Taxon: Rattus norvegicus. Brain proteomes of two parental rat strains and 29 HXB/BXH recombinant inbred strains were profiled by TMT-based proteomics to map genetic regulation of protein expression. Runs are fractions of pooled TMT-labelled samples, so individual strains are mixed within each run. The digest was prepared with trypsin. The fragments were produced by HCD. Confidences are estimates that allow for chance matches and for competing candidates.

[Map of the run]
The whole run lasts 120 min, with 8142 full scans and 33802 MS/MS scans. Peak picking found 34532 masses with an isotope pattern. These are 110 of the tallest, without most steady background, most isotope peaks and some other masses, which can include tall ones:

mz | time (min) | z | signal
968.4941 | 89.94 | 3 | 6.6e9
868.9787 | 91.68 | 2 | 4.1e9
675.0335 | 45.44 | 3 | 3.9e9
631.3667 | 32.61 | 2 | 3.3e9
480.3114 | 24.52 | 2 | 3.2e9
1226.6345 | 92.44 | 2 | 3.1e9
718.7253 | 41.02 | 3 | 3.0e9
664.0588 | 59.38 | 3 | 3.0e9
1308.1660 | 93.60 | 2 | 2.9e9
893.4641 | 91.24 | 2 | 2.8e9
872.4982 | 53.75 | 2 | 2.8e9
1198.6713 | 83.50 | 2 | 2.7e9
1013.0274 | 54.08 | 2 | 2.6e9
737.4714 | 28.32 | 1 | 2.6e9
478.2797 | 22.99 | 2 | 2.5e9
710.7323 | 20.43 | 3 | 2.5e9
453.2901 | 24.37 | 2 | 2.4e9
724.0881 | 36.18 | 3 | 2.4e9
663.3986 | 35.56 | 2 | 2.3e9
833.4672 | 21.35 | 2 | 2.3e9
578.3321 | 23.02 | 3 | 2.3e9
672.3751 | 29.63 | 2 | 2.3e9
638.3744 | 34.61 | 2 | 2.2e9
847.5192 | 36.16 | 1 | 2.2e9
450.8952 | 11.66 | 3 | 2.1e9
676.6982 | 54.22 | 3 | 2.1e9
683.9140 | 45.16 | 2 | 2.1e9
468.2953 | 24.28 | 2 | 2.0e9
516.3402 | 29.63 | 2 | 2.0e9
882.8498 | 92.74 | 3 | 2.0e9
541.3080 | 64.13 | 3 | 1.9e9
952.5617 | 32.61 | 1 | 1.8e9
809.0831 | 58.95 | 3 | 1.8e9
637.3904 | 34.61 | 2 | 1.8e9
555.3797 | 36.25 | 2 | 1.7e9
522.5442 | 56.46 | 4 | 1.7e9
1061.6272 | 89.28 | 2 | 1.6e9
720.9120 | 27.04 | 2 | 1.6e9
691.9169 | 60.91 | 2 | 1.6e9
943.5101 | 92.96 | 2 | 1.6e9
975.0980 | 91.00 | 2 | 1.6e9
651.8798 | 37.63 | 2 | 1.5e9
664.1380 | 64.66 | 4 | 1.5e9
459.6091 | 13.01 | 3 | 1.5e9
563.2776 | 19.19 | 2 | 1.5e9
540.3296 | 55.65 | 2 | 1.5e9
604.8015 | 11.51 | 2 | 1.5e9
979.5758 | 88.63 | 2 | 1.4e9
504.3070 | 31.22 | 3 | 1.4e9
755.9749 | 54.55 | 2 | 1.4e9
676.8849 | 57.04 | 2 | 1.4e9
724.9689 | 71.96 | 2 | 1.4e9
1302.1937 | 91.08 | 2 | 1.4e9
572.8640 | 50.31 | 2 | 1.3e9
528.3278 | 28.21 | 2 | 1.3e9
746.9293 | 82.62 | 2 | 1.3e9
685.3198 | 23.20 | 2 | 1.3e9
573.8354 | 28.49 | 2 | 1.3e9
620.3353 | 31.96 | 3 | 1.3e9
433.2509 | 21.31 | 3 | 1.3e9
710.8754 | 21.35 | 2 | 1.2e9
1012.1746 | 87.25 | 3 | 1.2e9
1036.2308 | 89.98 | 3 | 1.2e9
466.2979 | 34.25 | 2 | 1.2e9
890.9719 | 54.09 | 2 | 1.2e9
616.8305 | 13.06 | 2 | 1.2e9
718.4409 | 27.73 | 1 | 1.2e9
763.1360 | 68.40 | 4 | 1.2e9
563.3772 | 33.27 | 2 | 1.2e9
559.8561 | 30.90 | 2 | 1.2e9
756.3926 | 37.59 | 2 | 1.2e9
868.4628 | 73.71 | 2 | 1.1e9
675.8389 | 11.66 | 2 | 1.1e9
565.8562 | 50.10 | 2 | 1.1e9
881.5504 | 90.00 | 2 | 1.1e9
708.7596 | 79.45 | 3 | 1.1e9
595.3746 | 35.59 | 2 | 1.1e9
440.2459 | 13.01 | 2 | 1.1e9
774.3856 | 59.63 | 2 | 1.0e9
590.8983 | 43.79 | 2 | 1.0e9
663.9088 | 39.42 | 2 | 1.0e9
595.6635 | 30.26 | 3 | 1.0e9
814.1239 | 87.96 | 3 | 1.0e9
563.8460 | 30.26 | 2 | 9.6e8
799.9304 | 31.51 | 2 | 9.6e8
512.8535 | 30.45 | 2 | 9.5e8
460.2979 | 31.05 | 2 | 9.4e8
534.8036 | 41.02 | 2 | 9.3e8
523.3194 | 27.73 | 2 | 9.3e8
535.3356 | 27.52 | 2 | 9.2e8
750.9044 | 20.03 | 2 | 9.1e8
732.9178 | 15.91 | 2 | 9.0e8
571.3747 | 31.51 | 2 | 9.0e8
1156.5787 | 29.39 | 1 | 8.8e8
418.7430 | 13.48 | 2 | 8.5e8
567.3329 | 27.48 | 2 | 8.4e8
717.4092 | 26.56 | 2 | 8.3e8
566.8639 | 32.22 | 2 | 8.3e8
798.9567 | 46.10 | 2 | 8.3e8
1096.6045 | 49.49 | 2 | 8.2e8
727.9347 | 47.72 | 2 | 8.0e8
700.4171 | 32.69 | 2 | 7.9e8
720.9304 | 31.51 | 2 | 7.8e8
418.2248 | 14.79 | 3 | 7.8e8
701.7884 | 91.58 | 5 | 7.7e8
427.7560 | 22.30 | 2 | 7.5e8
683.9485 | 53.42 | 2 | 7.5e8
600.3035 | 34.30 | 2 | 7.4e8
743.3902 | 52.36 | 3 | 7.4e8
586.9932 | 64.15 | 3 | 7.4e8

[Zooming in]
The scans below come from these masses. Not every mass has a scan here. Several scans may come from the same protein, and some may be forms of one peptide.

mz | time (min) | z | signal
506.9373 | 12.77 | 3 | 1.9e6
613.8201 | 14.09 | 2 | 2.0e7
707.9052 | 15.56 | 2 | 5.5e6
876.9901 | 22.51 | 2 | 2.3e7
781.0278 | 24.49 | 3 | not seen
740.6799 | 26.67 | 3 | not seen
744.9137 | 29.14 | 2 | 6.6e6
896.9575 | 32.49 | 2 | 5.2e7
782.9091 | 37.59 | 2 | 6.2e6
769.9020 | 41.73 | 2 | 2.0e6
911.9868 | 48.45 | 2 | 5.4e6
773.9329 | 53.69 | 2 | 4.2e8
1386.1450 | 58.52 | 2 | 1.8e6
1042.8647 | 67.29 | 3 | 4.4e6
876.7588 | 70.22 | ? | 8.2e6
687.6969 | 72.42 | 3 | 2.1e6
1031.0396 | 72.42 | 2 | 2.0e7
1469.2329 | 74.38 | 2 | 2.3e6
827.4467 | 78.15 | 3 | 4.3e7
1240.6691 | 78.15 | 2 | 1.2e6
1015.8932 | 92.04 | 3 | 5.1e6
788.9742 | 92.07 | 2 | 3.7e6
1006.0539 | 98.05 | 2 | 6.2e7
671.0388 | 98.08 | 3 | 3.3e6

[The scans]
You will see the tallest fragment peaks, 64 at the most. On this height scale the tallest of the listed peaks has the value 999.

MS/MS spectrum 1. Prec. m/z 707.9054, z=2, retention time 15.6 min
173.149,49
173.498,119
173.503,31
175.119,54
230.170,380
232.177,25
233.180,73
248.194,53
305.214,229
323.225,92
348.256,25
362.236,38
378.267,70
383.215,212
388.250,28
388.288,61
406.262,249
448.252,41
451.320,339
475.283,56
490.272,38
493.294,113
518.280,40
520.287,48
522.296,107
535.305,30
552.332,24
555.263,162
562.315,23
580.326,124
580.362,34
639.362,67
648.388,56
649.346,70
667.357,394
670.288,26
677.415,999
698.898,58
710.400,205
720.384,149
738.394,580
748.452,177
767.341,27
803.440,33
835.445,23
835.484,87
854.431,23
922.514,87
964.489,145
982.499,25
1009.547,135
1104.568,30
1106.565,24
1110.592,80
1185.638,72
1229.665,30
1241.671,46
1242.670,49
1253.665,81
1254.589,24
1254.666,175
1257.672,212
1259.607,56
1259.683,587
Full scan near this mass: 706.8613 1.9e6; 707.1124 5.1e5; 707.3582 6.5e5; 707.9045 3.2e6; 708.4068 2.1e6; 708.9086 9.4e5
Identified fragments: y1 (451.320) | y2 (580.362) | y3 (677.415) | y4 (748.452) | y5 (835.484) | y6 (922.514) | y7 (1009.547) | b1 (406.262) | b2 (493.294) | b3 (580.326) | b4 (667.357) | b5 (738.394) | b6 (835.445) | b7 (964.489) | b2-H2O (475.283) | b3-H2O (562.315) | b4-H2O (649.346) | b5-H2O (720.384) | a1 (378.267) | a3 (552.332) | a4 (639.362) | a5 (710.400) | precursor-H2O(2+) (698.898) | intact tag (305.214)
Interpretation: (tmtpro)-TSSSAPEK(tmtpro)
Chance of being right: 0.99
Protein: Protein bassoon (Bsn, O88778)

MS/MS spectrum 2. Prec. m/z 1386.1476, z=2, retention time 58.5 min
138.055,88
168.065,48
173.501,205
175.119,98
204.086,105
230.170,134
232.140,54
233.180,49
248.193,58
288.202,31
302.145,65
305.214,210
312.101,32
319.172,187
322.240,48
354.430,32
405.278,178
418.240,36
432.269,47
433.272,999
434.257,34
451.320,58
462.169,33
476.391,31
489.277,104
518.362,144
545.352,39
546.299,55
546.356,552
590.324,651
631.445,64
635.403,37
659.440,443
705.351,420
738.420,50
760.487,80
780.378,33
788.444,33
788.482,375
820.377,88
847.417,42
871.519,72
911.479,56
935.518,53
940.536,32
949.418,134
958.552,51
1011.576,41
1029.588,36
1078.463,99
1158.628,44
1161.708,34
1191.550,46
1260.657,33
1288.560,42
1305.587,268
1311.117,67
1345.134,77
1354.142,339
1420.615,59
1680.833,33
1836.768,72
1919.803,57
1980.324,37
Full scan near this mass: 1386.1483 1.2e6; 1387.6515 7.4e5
Identified fragments: y1 (175.119) | y2 (232.140) | y3 (319.172) | y4 (418.240) | y5 (489.277) | y6 (590.324) | y7 (705.351) | y8 (820.377) | y9 (949.418) | y10 (1078.463) | y11 (1191.550) | y12 (1305.587) | y13 (1420.615) | y17 (1836.768) | b1 (433.272) | b2 (546.356) | b3 (659.440) | b4 (788.482) | b5 (935.518) | y3-NH3 (302.145) | y12-NH3 (1288.560) | y18-CH4SO (1919.803) | b5-CH4SO (871.519) | b6-CH4SO (958.552) | b7-CH4SO (1029.588) | b8-CH4SO (1158.628) | a1 (405.278) | a2 (518.362) | a3 (631.445) | a4 (760.487) | precursor-CH4SO(2+) (1354.142) | intact tag (305.214)
Interpretation: (tmtpro)-QILEM(ox)SAEEDNLEEDDTAVSGR
Chance of being right: 0.99
Protein: Protein bassoon (Bsn, O88778)

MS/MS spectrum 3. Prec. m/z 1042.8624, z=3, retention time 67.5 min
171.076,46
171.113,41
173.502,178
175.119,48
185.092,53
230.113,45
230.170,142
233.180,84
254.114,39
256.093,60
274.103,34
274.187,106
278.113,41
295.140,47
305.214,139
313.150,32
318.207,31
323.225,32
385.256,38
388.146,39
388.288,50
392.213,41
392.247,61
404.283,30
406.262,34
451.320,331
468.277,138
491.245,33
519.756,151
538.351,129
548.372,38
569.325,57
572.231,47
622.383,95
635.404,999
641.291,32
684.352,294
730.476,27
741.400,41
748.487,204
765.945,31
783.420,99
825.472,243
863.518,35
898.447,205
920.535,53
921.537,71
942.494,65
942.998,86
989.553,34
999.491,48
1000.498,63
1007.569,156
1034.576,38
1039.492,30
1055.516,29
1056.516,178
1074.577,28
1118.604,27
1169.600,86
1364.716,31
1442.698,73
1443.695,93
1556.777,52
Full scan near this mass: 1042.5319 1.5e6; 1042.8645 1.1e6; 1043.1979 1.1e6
Identified fragments: y1 (451.320) | y2 (538.351) | y3 (635.404) | y3(2+) (318.207) | y4 (748.487) | y5 (863.518) | y6 (920.535) | y7 (1007.569) | b1 (468.277) | b2 (569.325) | b3 (684.352) | b4 (783.420) | b5 (898.447) | b6 (999.491) | b7 (1056.516) | b8 (1169.600) | b11 (1442.698) | y4-H2O (730.476) | y7-H2O (989.553) | y8-NH3 (1118.604) | internal GL (171.113) | internal PS (185.092) | internal TQ (230.113) | internal DTG-H2O (256.093) | internal DTG (274.103) | internal QSGD (388.146) | intact tag (305.214) | b11 iso1 (1443.695)
Interpretation: (tmtpro)-YTDVDTGLGTDLSM(ox)TTQSGDLPSK(tmtpro)
Chance of being right: 0.99
Protein: Voltage-dependent P/Q-type calcium channel subunit alpha (Cacna1a, A0A0G2JXK1)

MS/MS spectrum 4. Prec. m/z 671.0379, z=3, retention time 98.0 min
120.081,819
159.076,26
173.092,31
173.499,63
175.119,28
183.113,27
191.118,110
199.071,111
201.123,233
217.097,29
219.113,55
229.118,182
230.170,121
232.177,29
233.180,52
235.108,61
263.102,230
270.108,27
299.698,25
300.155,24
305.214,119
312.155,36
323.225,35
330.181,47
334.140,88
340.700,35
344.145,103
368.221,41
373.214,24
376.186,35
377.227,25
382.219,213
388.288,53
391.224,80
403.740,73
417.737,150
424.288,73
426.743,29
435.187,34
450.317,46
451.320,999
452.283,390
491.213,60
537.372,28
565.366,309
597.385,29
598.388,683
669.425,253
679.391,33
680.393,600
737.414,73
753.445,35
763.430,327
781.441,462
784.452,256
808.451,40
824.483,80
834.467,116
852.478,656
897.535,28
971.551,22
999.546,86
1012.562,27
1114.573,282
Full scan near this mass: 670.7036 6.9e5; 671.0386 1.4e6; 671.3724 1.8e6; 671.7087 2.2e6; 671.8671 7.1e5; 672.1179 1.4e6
Identified fragments: y1 (451.320) | y2 (598.388) | y2(2+) (299.698) | y3 (669.425) | y4 (784.452) | y5 (897.535) | y6 (1012.562) | b1 (452.283) | b2 (565.366) | b3 (680.393) | b4 (781.441) | b5 (852.478) | b6 (999.546) | b7 (1114.573) | b4-H2O (763.430) | b5-H2O (834.467) | a1 (424.288) | a2 (537.372) | a4 (753.445) | a5 (824.483) | a6 (971.551) | internal TA (173.092) | internal AF-CO (191.118) | internal LD-CO (201.123) | internal AF (219.113) | internal LD (229.118) | internal FD-CO (235.108) | internal FD (263.102) | internal LDA (300.155) | internal AFD (334.140) | internal DLD (344.145) | internal FDL (376.186) | internal DTAF (435.187) | internal FDLD (491.213) | imm(F) (120.081) | intact tag (305.214)
Interpretation: (tmtpro)-FLDTAFDLDAFK(tmtpro)
Chance of being right: 0.99
Protein: 2-oxoglutarate dehydrogenase complex component E1 (Ogdh, A0A8L2R156)

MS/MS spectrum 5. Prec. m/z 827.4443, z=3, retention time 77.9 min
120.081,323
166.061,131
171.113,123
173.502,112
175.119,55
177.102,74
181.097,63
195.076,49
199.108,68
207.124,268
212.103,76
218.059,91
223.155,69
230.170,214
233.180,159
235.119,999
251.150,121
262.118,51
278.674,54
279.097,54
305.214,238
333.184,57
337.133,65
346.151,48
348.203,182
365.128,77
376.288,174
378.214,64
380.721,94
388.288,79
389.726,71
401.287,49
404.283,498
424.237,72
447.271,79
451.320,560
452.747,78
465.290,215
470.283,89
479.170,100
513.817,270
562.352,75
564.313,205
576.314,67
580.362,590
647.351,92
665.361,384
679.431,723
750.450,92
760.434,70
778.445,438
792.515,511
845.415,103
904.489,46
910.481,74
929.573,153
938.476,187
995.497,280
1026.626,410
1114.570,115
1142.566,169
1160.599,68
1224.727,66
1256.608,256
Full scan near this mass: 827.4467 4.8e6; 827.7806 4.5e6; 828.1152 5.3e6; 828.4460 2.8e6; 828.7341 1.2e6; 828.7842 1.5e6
Identified fragments: y1 (451.320) | y2 (580.362) | y3 (679.431) | y4 (792.515) | y5 (929.573) | y5(2+) (465.290) | y6 (1026.626) | y6(2+) (513.817) | y8 (1224.727) | b1 (404.283) | b2 (564.313) | b3 (665.361) | b4 (778.445) | b5 (938.476) | b6 (995.497) | b7 (1142.566) | b8 (1256.608) | y2-H2O (562.352) | b3-H2O (647.351) | b4-H2O (760.434) | a1 (376.288) | a4 (750.450) | a5 (910.481) | a7 (1114.570) | internal PT-CO (171.113) | internal PT-H2O (181.097) | internal PT (199.108) | internal PH-CO (207.124) | internal NP (212.103) | internal C(cam)G (218.059) | internal HL-CO (223.155) | internal PH (235.119) | internal HL (251.150) | internal FN (262.118) | internal PHL (348.203) | internal C(cam)GF (365.128) | internal PHLV (447.271) | internal C(cam)GFN (479.170) | internal PHLVE (576.314) | imm(F) (120.081) | intact tag (305.214)
Interpretation: (tmtpro)-VC(cam)TLC(cam)GFNPTPHLVEK(tmtpro)
Chance of being right: 0.99
Protein: Protein bassoon (Bsn, O88778)

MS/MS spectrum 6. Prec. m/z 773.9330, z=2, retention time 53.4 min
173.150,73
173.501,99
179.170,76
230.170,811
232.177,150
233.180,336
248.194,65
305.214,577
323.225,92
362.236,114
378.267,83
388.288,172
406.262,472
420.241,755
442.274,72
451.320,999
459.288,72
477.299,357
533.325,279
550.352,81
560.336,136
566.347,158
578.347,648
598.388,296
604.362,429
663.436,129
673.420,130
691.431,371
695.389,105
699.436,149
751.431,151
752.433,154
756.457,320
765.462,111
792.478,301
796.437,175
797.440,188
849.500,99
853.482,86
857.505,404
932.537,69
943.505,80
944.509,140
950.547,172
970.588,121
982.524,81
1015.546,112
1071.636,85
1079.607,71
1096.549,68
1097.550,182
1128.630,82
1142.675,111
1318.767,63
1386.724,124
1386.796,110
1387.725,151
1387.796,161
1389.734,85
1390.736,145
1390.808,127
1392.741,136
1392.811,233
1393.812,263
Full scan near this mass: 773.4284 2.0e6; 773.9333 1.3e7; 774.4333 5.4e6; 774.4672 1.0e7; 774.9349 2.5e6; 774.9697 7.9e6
Identified fragments: y1 (451.320) | y2 (566.347) | y3 (695.389) | y4 (796.437) | y5 (943.505) | b1 (420.241) | b2 (533.325) | b3 (604.362) | b4 (751.431) | b7 (1096.549) | intact tag (305.214)
Interpretation: (tmtpro)-DLAFTEDK(tmtpro)
Chance of being right: 0.99
Protein: Protein bassoon (Bsn, O88778)

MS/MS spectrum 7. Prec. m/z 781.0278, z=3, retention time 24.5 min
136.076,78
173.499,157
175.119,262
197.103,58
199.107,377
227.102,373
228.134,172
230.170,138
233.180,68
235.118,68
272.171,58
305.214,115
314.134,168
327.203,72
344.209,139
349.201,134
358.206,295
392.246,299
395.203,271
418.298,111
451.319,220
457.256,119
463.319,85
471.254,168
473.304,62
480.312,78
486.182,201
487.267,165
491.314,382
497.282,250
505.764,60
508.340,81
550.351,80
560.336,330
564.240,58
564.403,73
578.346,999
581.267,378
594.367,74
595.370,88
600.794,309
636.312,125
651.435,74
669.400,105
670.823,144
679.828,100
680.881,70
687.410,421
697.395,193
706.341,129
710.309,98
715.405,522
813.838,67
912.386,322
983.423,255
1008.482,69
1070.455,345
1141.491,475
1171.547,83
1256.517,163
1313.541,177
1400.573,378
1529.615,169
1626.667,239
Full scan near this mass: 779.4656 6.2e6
Identified fragments: y1 (175.119) | y3 (395.203) | y5 (581.267) | y6 (710.309) | y8 (912.386) | y9 (983.423) | y10 (1070.455) | y11 (1141.491) | y12 (1256.517) | y13 (1313.541) | y14 (1400.573) | y15 (1529.615) | y16 (1626.667) | y16(2+) (813.838) | b1 (392.246) | b2 (491.314) | b3 (578.346) | b4 (715.405) | b4(2+) (358.206) | b6(2+) (471.254) | b9(2+) (600.794) | b10(2+) (636.312) | b11(2+) (679.828) | y5-NH3 (564.240) | b2-H2O (473.304) | b3-H2O (560.336) | b4-H2O (697.395) | b4-H2O(2+) (349.201) | b7-H2O(2+) (505.764) | b11-H2O(2+) (670.823) | b12-H2O(2+) (706.341) | a2 (463.319) | a3 (550.351) | a4 (687.410) | internal PE-CO (199.107) | internal PE (227.102) | internal HP (235.118) | internal PES (314.134) | internal PESGD (486.182) | imm(Y) (136.076) | intact tag (305.214)
Interpretation: (tmtpro)-SVSHPESGDASAMAEGEGYR
Chance of being right: 0.99
Protein: Acyl-coenzyme A thioesterase 11 (Acot11, F1LX28)

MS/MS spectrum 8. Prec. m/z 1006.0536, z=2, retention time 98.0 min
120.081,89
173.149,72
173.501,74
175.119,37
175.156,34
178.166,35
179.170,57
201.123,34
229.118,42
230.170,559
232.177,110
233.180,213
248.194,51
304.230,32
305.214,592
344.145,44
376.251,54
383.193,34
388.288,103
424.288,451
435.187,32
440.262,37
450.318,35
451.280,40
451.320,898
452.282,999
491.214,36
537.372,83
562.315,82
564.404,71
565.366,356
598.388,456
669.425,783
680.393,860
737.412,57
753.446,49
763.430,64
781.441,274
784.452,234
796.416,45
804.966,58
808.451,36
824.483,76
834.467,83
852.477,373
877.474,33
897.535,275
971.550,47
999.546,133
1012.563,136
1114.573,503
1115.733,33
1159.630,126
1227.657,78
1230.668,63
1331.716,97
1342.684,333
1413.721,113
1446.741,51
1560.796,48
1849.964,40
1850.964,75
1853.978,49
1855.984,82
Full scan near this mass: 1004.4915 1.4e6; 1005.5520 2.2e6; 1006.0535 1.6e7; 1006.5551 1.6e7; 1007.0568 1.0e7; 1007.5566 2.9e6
The same neutral mass as scan 4, at another charge and at about the same time. Recurring here: that scan's b6, b7, y1, y2, y3, y4, y5 and y6.
Identified fragments: y1 (451.320) | y2 (598.388) | y3 (669.425) | y4 (784.452) | y5 (897.535) | y6 (1012.563) | y7 (1159.630) | y8 (1230.668) | y9 (1331.716) | y10 (1446.741) | b1 (452.282) | b2 (565.366) | b3 (680.393) | b4 (781.441) | b5 (852.477) | b6 (999.546) | b7 (1114.573) | b8 (1227.657) | b9 (1342.684) | b10 (1413.721) | b11 (1560.796) | b4-H2O (763.430) | b5-H2O (834.467) | a1 (424.288) | a2 (537.372) | a4 (753.446) | a5 (824.483) | a6 (971.550) | internal LD-CO (201.123) | internal LD (229.118) | internal DLD (344.145) | internal DTAF (435.187) | internal FDLD (491.214) | imm(F) (120.081) | intact tag (305.214)
Interpretation: (tmtpro)-FLDTAFDLDAFK(tmtpro)
Chance of being right: 0.99
Protein: 2-oxoglutarate dehydrogenase complex component E1 (Ogdh, A0A8L2R156)

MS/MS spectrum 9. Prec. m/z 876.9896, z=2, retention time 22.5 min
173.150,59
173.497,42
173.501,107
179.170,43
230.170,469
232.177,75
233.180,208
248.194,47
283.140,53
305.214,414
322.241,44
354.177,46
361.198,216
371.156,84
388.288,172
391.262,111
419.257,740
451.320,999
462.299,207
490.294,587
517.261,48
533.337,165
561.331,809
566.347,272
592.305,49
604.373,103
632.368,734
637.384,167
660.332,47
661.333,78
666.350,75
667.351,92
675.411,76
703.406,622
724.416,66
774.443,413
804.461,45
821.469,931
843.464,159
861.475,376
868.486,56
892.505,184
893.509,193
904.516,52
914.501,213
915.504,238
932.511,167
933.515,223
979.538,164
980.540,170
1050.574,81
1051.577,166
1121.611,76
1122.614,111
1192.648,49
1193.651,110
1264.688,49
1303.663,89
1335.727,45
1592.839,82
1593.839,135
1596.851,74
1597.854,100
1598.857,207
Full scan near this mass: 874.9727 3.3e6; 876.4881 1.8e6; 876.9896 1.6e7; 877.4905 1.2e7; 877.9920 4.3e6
Identified fragments: y1 (451.320) | y2 (566.347) | y3 (637.384) | y4 (724.416) | y5 (821.469) | y6 (892.505) | y7 (979.538) | y8 (1050.574) | y9 (1121.611) | y10 (1192.648) | b1 (419.257) | b2 (490.294) | b3 (561.331) | b4 (632.368) | b5 (703.406) | b6 (774.443) | b7 (861.475) | b8 (932.511) | b7-H2O (843.464) | b8-H2O (914.501) | a1 (391.262) | a2 (462.299) | a3 (533.337) | a4 (604.373) | a5 (675.411) | a8 (904.516) | internal PSAD (371.156) | intact tag (305.214) | y6 iso1 (893.509) | b8-H2O iso1 (915.504) | y7 iso1 (980.540)
Interpretation: (tmtpro)-NAAAAASAPSADK(tmtpro)
Chance of being right: 0.99
Protein: Large ribosomal subunit protein mL53 (Mrpl53, B2RYW4)

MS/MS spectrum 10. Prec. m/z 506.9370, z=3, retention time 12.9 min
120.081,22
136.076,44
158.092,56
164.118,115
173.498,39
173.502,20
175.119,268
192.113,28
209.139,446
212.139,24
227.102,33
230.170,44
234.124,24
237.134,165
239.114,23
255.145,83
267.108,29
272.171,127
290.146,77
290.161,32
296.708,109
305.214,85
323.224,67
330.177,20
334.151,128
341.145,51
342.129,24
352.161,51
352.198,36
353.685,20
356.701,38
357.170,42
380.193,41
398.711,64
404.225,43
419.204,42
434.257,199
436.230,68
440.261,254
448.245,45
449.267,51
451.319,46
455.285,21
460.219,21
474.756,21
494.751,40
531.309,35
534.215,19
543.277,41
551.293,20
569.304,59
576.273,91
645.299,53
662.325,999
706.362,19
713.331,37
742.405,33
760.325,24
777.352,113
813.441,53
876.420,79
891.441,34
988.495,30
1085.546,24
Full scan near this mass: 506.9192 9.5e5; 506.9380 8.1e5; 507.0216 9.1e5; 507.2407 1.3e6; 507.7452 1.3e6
Identified fragments: y1 (175.119) | y2 (272.171) | y4 (440.261) | y5 (569.304) | y6 (706.362) | y6(2+) (353.685) | y9 (891.441) | y10 (988.495) | y10(2+) (494.751) | y11 (1085.546) | y11(2+) (543.277) | b1 (434.257) | b2 (531.309) | b5 (742.405) | b6 (813.441) | y1-NH3 (158.092) | y2-NH3 (255.145) | y5-H2O (551.293) | internal PPGGA (380.193) | intact tag (305.214)
Interpretation: (tmtpro)-EPPGGAHEPAPR
Chance of being right: 0.99
Protein: Voltage-dependent P/Q-type calcium channel subunit alpha (Cacna1a, A0A0G2JXK1)

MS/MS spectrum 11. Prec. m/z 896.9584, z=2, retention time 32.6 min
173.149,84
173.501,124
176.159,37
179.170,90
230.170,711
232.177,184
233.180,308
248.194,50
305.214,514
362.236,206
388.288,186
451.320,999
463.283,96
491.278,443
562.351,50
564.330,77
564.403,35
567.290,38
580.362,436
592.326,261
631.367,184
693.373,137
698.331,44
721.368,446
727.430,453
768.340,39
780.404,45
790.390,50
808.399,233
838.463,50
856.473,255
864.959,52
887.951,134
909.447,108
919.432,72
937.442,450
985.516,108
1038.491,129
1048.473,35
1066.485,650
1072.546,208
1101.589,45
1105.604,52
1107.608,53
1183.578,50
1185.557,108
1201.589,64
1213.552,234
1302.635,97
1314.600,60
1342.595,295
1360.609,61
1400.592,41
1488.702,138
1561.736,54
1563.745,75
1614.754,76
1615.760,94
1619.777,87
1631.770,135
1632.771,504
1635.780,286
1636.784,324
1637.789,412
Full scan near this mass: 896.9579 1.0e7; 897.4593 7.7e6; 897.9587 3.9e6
Identified fragments: y1 (451.320) | y2 (580.362) | y3 (727.430) | y4 (856.473) | y5 (985.516) | y6 (1072.546) | y7 (1201.589) | y8 (1302.635) | b1 (362.236) | b2 (491.278) | b3 (592.326) | b4 (721.368) | b5 (808.399) | b6 (937.442) | b7 (1066.485) | b8 (1213.552) | b9 (1342.595) | y2-H2O (562.351) | y4-H2O (838.463) | y7-H2O (1183.578) | b5-H2O (790.390) | b6-H2O (919.432) | b7-H2O (1048.473) | a2 (463.283) | a3 (564.330) | a4 (693.373) | a5 (780.404) | a6 (909.447) | a7 (1038.491) | a8 (1185.557) | a9 (1314.600) | precursor-H2O(2+) (887.951) | intact tag (305.214)
Interpretation: (tmtpro)-GETESEEFEK(tmtpro)
Chance of being right: 0.99
Protein: Non-muscle caldesmon (Cald1, Q62736)

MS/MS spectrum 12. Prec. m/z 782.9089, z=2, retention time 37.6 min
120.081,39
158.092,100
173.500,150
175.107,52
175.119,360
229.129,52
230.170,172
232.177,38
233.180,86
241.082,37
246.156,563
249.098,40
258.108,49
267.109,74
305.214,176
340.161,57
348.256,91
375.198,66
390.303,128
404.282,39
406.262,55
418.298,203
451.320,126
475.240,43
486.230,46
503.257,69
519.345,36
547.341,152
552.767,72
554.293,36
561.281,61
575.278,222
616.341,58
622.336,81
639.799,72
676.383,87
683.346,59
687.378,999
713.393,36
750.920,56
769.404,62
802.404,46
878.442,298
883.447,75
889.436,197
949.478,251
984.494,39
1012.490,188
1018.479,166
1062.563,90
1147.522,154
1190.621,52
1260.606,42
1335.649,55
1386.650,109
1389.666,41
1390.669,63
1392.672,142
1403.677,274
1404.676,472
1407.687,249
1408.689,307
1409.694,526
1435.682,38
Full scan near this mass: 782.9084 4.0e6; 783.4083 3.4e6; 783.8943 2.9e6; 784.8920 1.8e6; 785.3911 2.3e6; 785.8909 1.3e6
Identified fragments: y1 (175.119) | y2 (246.156) | y3 (375.198) | y4 (503.257) | y5 (616.341) | y6 (687.378) | y7 (802.404) | y8 (889.436) | y9 (1018.479) | y10 (1147.522) | b1 (418.298) | b2 (547.341) | b3 (676.383) | b5 (878.442) | b6 (949.478) | b7 (1062.563) | b8 (1190.621) | y1-NH3 (158.092) | y2-NH3 (229.129) | y4-NH3 (486.230) | a1 (390.303) | a2 (519.345) | internal QE (258.108) | intact tag (305.214)
Interpretation: (tmtpro)-LEESDALQEAR
Chance of being right: 0.99
Protein: Mitochondrial import inner membrane translocase subunit TIM44 (Timm44, O35094)

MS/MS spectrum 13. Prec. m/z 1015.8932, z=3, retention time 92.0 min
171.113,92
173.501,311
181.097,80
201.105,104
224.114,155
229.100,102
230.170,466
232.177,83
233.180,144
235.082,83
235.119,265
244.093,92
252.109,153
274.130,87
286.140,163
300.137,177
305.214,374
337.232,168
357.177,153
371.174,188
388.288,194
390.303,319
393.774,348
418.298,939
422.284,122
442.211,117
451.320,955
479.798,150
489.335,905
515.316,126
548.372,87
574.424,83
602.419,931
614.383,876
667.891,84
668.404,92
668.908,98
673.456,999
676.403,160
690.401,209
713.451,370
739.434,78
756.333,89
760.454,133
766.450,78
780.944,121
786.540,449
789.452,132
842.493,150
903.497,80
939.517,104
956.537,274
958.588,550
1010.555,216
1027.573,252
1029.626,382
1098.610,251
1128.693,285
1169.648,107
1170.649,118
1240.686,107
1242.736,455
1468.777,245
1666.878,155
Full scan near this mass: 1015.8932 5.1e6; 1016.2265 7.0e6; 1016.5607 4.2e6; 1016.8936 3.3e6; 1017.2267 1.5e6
Identified fragments: y1 (451.320) | y2 (614.383) | y3 (713.451) | y4 (842.493) | y5 (956.537) | y6 (1027.573) | y7 (1098.610) | y8 (1169.648) | y9 (1240.686) | y11 (1468.777) | y13 (1666.878) | b1 (418.298) | b2 (489.335) | b3 (602.419) | b4 (673.456) | b5 (786.540) | b7 (958.588) | b8 (1029.626) | b9 (1128.693) | b10 (1242.736) | b11(2+) (690.401) | b13(2+) (789.452) | b15(2+) (903.497) | y5-NH3 (939.517) | y6-NH3 (1010.555) | b13-NH3(2+) (780.944) | a1 (390.303) | a3 (574.424) | internal LG (171.113) | internal PM-CO (201.105) | internal NH-CO (224.114) | internal PM (229.100) | internal HP (235.119) | internal NE (244.093) | internal NH (252.109) | internal LGD (286.140) | internal PMA (300.137) | internal ALGD (357.177) | internal PMAA (371.174) | internal PMAAA (442.211) | intact tag (305.214) | y8 iso1 (1170.649)
Interpretation: (tmtpro)-LAIALGDAVNHPTPMAAAANEVYK(tmtpro)
Chance of being right: 0.99
Protein: Cytokine-like nuclear factor N-PAC (Glyr1, Q5RKH0)

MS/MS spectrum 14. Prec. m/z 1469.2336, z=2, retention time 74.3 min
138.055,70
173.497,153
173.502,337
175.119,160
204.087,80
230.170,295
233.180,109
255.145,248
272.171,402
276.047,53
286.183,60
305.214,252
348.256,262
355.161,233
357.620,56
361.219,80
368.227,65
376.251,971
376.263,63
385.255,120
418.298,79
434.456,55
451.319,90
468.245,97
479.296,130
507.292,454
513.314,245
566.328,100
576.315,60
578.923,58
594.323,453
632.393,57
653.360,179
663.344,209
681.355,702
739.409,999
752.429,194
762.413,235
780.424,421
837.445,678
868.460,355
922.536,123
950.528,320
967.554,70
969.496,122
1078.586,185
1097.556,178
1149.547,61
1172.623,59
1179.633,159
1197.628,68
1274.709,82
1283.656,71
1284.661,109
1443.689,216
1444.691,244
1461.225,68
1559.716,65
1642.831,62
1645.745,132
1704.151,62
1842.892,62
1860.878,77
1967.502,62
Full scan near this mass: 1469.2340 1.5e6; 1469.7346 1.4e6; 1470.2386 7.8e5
Identified fragments: y1 (175.119) | y2 (272.171) | y3 (385.255) | y4 (513.314) | y6 (739.409) | y8 (969.496) | y9 (1097.556) | y11 (1283.656) | y12 (1443.689) | y14 (1645.745) | b1 (376.251) | b2 (507.292) | b3 (594.323) | b4 (681.355) | b5 (780.424) | b6 (837.445) | b7 (950.528) | b8 (1078.586) | b9 (1179.633) | y2-NH3 (255.145) | y3-NH3 (368.227) | b3-H2O (576.315) | b4-H2O (663.344) | b5-H2O (762.413) | b10-H2O (1274.709) | a1 (348.256) | a2 (479.296) | a3 (566.328) | a4 (653.360) | a5 (752.429) | a7 (922.536) | internal PEQ (355.161) | internal PEQL (468.245) | intact tag (305.214) | y11 iso1 (1284.661) | y12 iso1 (1444.691)
Interpretation: (tmtpro)-AMSSVGIQTISDC(cam)SVQTEPEQLPR
Chance of being right: 0.99
Protein: Protein bassoon (Bsn, O88778)

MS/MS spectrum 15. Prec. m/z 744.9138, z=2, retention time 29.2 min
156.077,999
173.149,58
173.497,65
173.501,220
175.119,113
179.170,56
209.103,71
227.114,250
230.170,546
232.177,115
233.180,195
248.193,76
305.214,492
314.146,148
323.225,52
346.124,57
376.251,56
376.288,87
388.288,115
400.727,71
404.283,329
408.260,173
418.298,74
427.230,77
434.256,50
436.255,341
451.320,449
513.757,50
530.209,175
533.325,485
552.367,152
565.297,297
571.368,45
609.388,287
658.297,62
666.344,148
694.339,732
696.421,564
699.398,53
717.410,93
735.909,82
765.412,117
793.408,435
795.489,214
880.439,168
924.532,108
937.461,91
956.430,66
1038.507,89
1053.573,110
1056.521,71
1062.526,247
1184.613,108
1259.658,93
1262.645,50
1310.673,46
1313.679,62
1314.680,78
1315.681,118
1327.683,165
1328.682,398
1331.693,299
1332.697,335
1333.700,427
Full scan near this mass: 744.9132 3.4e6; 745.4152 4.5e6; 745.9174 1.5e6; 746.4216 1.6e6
Identified fragments: y1 (451.320) | y2 (552.367) | y3 (609.388) | y4 (696.421) | y5 (795.489) | y6 (924.532) | y7 (1053.573) | b1 (436.255) | b2 (565.297) | b3 (694.339) | b4 (793.408) | b5 (880.439) | b6 (937.461) | b7 (1038.507) | a1 (408.260) | a3 (666.344) | a4 (765.412) | precursor-H2O(2+) (735.909) | intact tag (305.214)
Interpretation: (tmtpro)-MEEVSGTK(tmtpro)
Chance of being right: 0.99
Protein: Insulin receptor (Insr, P15127)

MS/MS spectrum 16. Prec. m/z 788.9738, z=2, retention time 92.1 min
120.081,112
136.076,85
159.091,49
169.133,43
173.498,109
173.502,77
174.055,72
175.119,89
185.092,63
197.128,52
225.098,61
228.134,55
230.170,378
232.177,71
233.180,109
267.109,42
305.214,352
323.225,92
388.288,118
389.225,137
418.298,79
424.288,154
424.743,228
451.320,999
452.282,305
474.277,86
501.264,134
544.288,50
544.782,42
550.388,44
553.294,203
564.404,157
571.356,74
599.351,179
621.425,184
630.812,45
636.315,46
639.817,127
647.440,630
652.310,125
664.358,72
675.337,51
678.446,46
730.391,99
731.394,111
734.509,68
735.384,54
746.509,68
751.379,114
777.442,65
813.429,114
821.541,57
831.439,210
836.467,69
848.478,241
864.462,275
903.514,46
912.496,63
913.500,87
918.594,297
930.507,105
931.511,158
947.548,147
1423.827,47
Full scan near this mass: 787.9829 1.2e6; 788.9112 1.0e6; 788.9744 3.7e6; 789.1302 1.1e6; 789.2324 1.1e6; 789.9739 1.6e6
Identified fragments: y1 (451.320) | y2 (550.388) | y3 (647.440) | y4 (746.509) | b1 (452.282) | b2 (599.351) | b3 (730.391) | b4 (831.439) | b5 (930.507) | b4-H2O (813.429) | b5-H2O (912.496) | a2 (571.356) | imm(F) (120.081) | intact tag (305.214)
Interpretation: (tmtpro)-FFMTVPVK(tmtpro)
Chance of being right: 0.99
Protein: Inactive dipeptidyl peptidase 10 (Dpp10, Q6Q629)

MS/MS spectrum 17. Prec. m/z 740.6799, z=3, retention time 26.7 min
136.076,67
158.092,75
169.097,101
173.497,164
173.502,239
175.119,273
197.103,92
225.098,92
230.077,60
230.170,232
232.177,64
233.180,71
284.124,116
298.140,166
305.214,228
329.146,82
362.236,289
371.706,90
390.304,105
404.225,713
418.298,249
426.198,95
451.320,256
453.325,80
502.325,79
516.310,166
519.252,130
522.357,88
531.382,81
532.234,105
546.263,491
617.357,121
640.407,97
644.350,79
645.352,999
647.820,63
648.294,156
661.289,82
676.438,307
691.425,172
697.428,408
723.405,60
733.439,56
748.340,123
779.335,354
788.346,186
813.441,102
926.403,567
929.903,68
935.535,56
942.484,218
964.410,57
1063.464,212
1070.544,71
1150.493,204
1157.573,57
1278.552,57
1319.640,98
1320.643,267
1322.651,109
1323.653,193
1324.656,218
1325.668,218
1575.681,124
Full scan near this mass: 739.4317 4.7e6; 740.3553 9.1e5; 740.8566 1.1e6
Identified fragments: y1 (175.119) | y4 (404.225) | y5 (519.252) | y6 (648.294) | y7 (779.335) | y8 (926.403) | y9 (1063.464) | y9(2+) (532.234) | y10 (1150.493) | y11 (1278.552) | y14 (1575.681) | y14(2+) (788.346) | y17(2+) (929.903) | b1 (362.236) | b3 (516.310) | b4 (645.352) | b6 (813.441) | b7 (942.484) | b8 (1070.544) | b9 (1157.573) | b10(2+) (647.820) | y1-NH3 (158.092) | a4 (617.357) | internal PA (169.097) | internal SH-CO (197.103) | internal SH (225.098) | internal PGE (284.124) | internal EPA (298.140) | internal AEQ (329.146) | internal PAEQ (426.198) | intact tag (305.214)
Interpretation: (tmtpro)-GPGEPAEQSHFMEDGTAR
Chance of being right: 0.99
Protein: Caskin-1 (Caskin1, Q8VHK2)

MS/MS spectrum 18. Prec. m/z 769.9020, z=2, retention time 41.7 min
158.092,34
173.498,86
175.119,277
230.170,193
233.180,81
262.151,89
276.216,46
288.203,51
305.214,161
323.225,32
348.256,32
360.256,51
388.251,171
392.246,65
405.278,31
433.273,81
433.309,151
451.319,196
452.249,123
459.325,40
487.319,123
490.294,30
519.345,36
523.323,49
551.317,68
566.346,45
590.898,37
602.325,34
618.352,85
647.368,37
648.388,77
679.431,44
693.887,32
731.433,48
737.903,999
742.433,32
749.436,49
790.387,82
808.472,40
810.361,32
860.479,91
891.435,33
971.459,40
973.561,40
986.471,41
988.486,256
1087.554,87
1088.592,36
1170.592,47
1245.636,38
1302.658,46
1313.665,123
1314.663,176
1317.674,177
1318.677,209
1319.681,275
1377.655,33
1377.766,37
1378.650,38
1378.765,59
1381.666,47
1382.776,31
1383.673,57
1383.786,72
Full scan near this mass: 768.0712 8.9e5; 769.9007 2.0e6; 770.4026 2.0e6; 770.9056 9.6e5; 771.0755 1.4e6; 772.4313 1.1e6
Identified fragments: y1 (175.119) | y6 (602.325) | y8 (790.387) | y9 (891.435) | y10 (988.486) | y11 (1087.554) | b1 (452.249) | b2 (551.317) | y1-NH3 (158.092) | y10-NH3 (971.459) | b2-CH4SO (487.319) | a2 (523.323) | precursor-CH4SO(2+) (737.903) | intact tag (305.214)
Interpretation: (tmtpro)-M(ox)VPTGMGAGLER
Chance of being right: 0.99
Protein: Heterogeneous nuclear ribonucleoprotein M (Hnrnpm, Q62826)

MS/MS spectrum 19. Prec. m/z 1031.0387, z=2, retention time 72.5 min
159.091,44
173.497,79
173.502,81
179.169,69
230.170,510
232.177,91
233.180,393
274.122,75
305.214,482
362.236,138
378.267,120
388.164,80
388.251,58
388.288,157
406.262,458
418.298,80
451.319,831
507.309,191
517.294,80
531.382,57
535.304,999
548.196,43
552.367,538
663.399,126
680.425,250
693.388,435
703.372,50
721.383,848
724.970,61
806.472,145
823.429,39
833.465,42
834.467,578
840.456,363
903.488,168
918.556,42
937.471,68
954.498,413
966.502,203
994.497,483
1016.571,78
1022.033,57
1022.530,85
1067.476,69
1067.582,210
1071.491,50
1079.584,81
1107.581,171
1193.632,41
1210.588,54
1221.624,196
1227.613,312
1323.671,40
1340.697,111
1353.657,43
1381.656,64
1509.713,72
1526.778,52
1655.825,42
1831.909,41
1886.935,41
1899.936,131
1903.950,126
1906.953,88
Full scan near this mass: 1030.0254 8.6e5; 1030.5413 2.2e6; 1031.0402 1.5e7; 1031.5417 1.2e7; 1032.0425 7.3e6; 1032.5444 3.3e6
Identified fragments: y1 (451.319) | y2 (552.367) | y3 (680.425) | y4 (840.456) | y5 (954.498) | y6 (1067.582) | y7 (1227.613) | y8 (1340.697) | y9 (1526.778) | y10 (1655.825) | b1 (406.262) | b2 (535.304) | b3 (721.383) | b4 (834.467) | b5 (994.497) | b6 (1107.581) | b7 (1221.624) | b8 (1381.656) | b9 (1509.713) | y3-NH3 (663.399) | y4-NH3 (823.429) | y5-NH3 (937.471) | y7-NH3 (1210.588) | y8-NH3 (1323.671) | b2-H2O (517.294) | b3-H2O (703.372) | a1 (378.267) | a2 (507.309) | a3 (693.388) | a4 (806.472) | a5 (966.502) | a6 (1079.584) | a7 (1193.632) | a8 (1353.657) | precursor-H2O(2+) (1022.033) | precursor-NH3(2+) (1022.530) | internal LC(cam) (274.122) | internal C(cam)LN (388.164) | internal C(cam)LNC(cam) (548.196) | imm(W) (159.091) | intact tag (305.214)
Interpretation: (tmtpro)-TEWLC(cam)LNC(cam)QTK(tmtpro)
Chance of being right: 0.99
Protein: Protein bassoon (Bsn, O88778)

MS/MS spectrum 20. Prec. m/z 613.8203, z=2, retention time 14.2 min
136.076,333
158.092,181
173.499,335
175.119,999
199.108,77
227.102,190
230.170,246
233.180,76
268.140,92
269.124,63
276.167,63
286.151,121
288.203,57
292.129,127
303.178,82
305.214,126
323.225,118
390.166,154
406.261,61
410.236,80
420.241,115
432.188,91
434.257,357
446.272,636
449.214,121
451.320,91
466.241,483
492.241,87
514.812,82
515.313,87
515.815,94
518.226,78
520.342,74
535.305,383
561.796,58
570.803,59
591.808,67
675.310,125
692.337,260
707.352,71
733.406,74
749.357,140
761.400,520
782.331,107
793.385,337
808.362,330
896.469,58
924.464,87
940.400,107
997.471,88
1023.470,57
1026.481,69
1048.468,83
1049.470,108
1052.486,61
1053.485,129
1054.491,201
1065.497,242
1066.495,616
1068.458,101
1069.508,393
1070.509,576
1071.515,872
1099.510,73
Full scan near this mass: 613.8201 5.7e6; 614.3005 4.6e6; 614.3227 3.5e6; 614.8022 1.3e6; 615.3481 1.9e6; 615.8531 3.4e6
Identified fragments: y1 (175.119) | y2 (303.178) | y3 (466.241) | y5 (692.337) | y6 (793.385) | b1 (434.257) | b2 (535.305) | b4 (761.400) | b5 (924.464) | y1-NH3 (158.092) | y2-NH3 (286.151) | y3-NH3 (449.214) | y5-NH3 (675.310) | a1 (406.261) | a4 (733.406) | a5 (896.469) | internal PEY (390.166) | internal PEYQ (518.226) | imm(Y) (136.076) | intact tag (305.214)
Interpretation: (tmtpro)-ETPEYQR
Chance of being right: 0.65
Protein: Acyl-coenzyme A thioesterase 11 (Acot11, F1LX28), if the peptide is right

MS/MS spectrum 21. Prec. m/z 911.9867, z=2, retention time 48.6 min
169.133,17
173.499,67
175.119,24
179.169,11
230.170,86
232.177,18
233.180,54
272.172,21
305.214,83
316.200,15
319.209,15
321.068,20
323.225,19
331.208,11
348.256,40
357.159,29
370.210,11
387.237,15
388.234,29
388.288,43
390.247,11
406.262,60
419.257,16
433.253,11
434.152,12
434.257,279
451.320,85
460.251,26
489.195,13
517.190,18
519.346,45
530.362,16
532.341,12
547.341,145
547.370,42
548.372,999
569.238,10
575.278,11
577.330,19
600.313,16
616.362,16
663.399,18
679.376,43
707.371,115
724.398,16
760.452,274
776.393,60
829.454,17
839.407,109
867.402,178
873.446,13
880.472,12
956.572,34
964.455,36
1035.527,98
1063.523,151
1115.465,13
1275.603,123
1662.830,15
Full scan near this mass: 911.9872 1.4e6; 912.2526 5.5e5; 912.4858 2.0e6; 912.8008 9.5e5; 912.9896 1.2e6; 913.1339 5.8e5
Identified fragments: y1 (451.320) | y2 (548.372) | y3 (663.399) | y4 (760.452) | y6 (956.572) | b1 (434.257) | b2 (547.341) | b3 (707.371) | b4 (867.402) | b5 (964.455) | b6 (1063.523) | b8 (1275.603) | y2-H2O (530.362) | a1 (406.262) | a2 (519.346) | a3 (679.376) | a4 (839.407) | a6 (1035.527) | internal C(cam)C(cam) (321.068) | internal C(cam)PV (357.159) | internal IC(cam)C(cam) (434.152) | internal C(cam)C(cam)PV (517.190) | intact tag (305.214)
Interpretation: (tmtpro)-EIC(cam)C(cam)PVPDPK(tmtpro)
Chance of being right: 0.99
Protein: C4b-binding protein alpha chain (C4bpa, Q63514)

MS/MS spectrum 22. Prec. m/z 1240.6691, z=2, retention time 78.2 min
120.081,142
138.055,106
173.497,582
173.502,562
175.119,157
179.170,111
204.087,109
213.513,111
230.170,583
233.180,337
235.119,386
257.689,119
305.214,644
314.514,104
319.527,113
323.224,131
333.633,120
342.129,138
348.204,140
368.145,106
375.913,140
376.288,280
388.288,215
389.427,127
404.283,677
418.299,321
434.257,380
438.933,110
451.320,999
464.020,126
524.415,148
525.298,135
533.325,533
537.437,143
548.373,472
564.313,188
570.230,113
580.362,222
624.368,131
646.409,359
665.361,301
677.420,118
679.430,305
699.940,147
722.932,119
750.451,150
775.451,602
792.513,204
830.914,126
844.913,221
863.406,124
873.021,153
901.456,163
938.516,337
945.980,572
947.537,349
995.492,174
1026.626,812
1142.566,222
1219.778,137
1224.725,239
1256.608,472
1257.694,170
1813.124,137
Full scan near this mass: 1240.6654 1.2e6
Same neutral mass as scan 5, in a different charge state and at about the same time. Shared peaks include scan 5's b7, b8, y1, y2, y3, y4, y6 and y8.
Identified fragments: y1 (451.320) | y2 (580.362) | y3 (679.430) | y4 (792.513) | y6 (1026.626) | y8 (1224.725) | b1 (404.283) | b2 (564.313) | b3 (665.361) | b6 (995.492) | b7 (1142.566) | b8 (1256.608) | b12(2+) (844.913) | b13(2+) (901.456) | a1 (376.288) | internal PHL (348.204) | imm(F) (120.081) | intact tag (305.214)
Interpretation: (tmtpro)-VC(cam)TLC(cam)GFNPTPHLVEK(tmtpro)
Chance of being right: 0.99
Protein: Protein bassoon (Bsn, O88778)

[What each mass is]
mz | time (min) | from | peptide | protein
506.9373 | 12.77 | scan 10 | (tmtpro)-EPPGGAHEPAPR | Cacna1a
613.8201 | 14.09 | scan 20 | (tmtpro)-ETPEYQR (uncertain) | Acot11, if the peptide is right
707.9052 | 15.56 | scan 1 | (tmtpro)-TSSSAPEK(tmtpro) | Bsn
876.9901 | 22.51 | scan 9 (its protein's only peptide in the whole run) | (tmtpro)-NAAAAASAPSADK(tmtpro) | Mrpl53 (rests on one peptide)
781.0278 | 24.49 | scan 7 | (tmtpro)-SVSHPESGDASAMAEGEGYR | Acot11
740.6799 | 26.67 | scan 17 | (tmtpro)-GPGEPAEQSHFMEDGTAR | Caskin1
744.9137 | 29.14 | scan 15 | (tmtpro)-MEEVSGTK(tmtpro) | Insr
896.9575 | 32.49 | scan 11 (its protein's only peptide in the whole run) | (tmtpro)-GETESEEFEK(tmtpro) | Cald1 (rests on one peptide)
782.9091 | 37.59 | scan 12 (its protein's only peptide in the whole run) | (tmtpro)-LEESDALQEAR | Timm44 (rests on one peptide)
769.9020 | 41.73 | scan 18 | (tmtpro)-M(ox)VPTGMGAGLER | Hnrnpm
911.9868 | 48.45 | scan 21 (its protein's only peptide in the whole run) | (tmtpro)-EIC(cam)C(cam)PVPDPK(tmtpro) | C4bpa (rests on one peptide)
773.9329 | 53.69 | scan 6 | (tmtpro)-DLAFTEDK(tmtpro) | Bsn
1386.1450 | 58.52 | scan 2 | (tmtpro)-QILEM(ox)SAEEDNLEEDDTAVSGR | Bsn
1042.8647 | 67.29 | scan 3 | (tmtpro)-YTDVDTGLGTDLSM(ox)TTQSGDLPSK(tmtpro) | Cacna1a
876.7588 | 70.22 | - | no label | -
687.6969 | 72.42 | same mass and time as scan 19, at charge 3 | (tmtpro)-TEWLC(cam)LNC(cam)QTK(tmtpro) | Bsn
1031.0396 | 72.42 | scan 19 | (tmtpro)-TEWLC(cam)LNC(cam)QTK(tmtpro) | Bsn
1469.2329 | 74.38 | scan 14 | (tmtpro)-AMSSVGIQTISDC(cam)SVQTEPEQLPR | Bsn
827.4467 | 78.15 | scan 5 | (tmtpro)-VC(cam)TLC(cam)GFNPTPHLVEK(tmtpro) | Bsn
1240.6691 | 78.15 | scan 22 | (tmtpro)-VC(cam)TLC(cam)GFNPTPHLVEK(tmtpro) | Bsn
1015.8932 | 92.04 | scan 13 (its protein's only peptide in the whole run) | (tmtpro)-LAIALGDAVNHPTPMAAAANEVYK(tmtpro) | Glyr1 (rests on one peptide)
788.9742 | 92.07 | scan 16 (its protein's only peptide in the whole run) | (tmtpro)-FFMTVPVK(tmtpro) | Dpp10 (rests on one peptide)
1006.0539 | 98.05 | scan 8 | (tmtpro)-FLDTAFDLDAFK(tmtpro) | Ogdh
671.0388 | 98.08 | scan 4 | (tmtpro)-FLDTAFDLDAFK(tmtpro) | Ogdh

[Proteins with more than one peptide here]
- Scans 1, 2, 5, 6, 14, 19 and 22: 6 peptides of Protein bassoon (Bsn, O88778). These scans cover residues 489-515, 598-605, 842-863, 1273-1280 and 2654-2677 of its 3938 residues.
- Scans 3 and 10: 2 peptides of Voltage-dependent P/Q-type calcium channel subunit alpha (Cacna1a, A0A0G2JXK1). These scans cover residues 2212-2235 and 2396-2407 of its 2458 residues.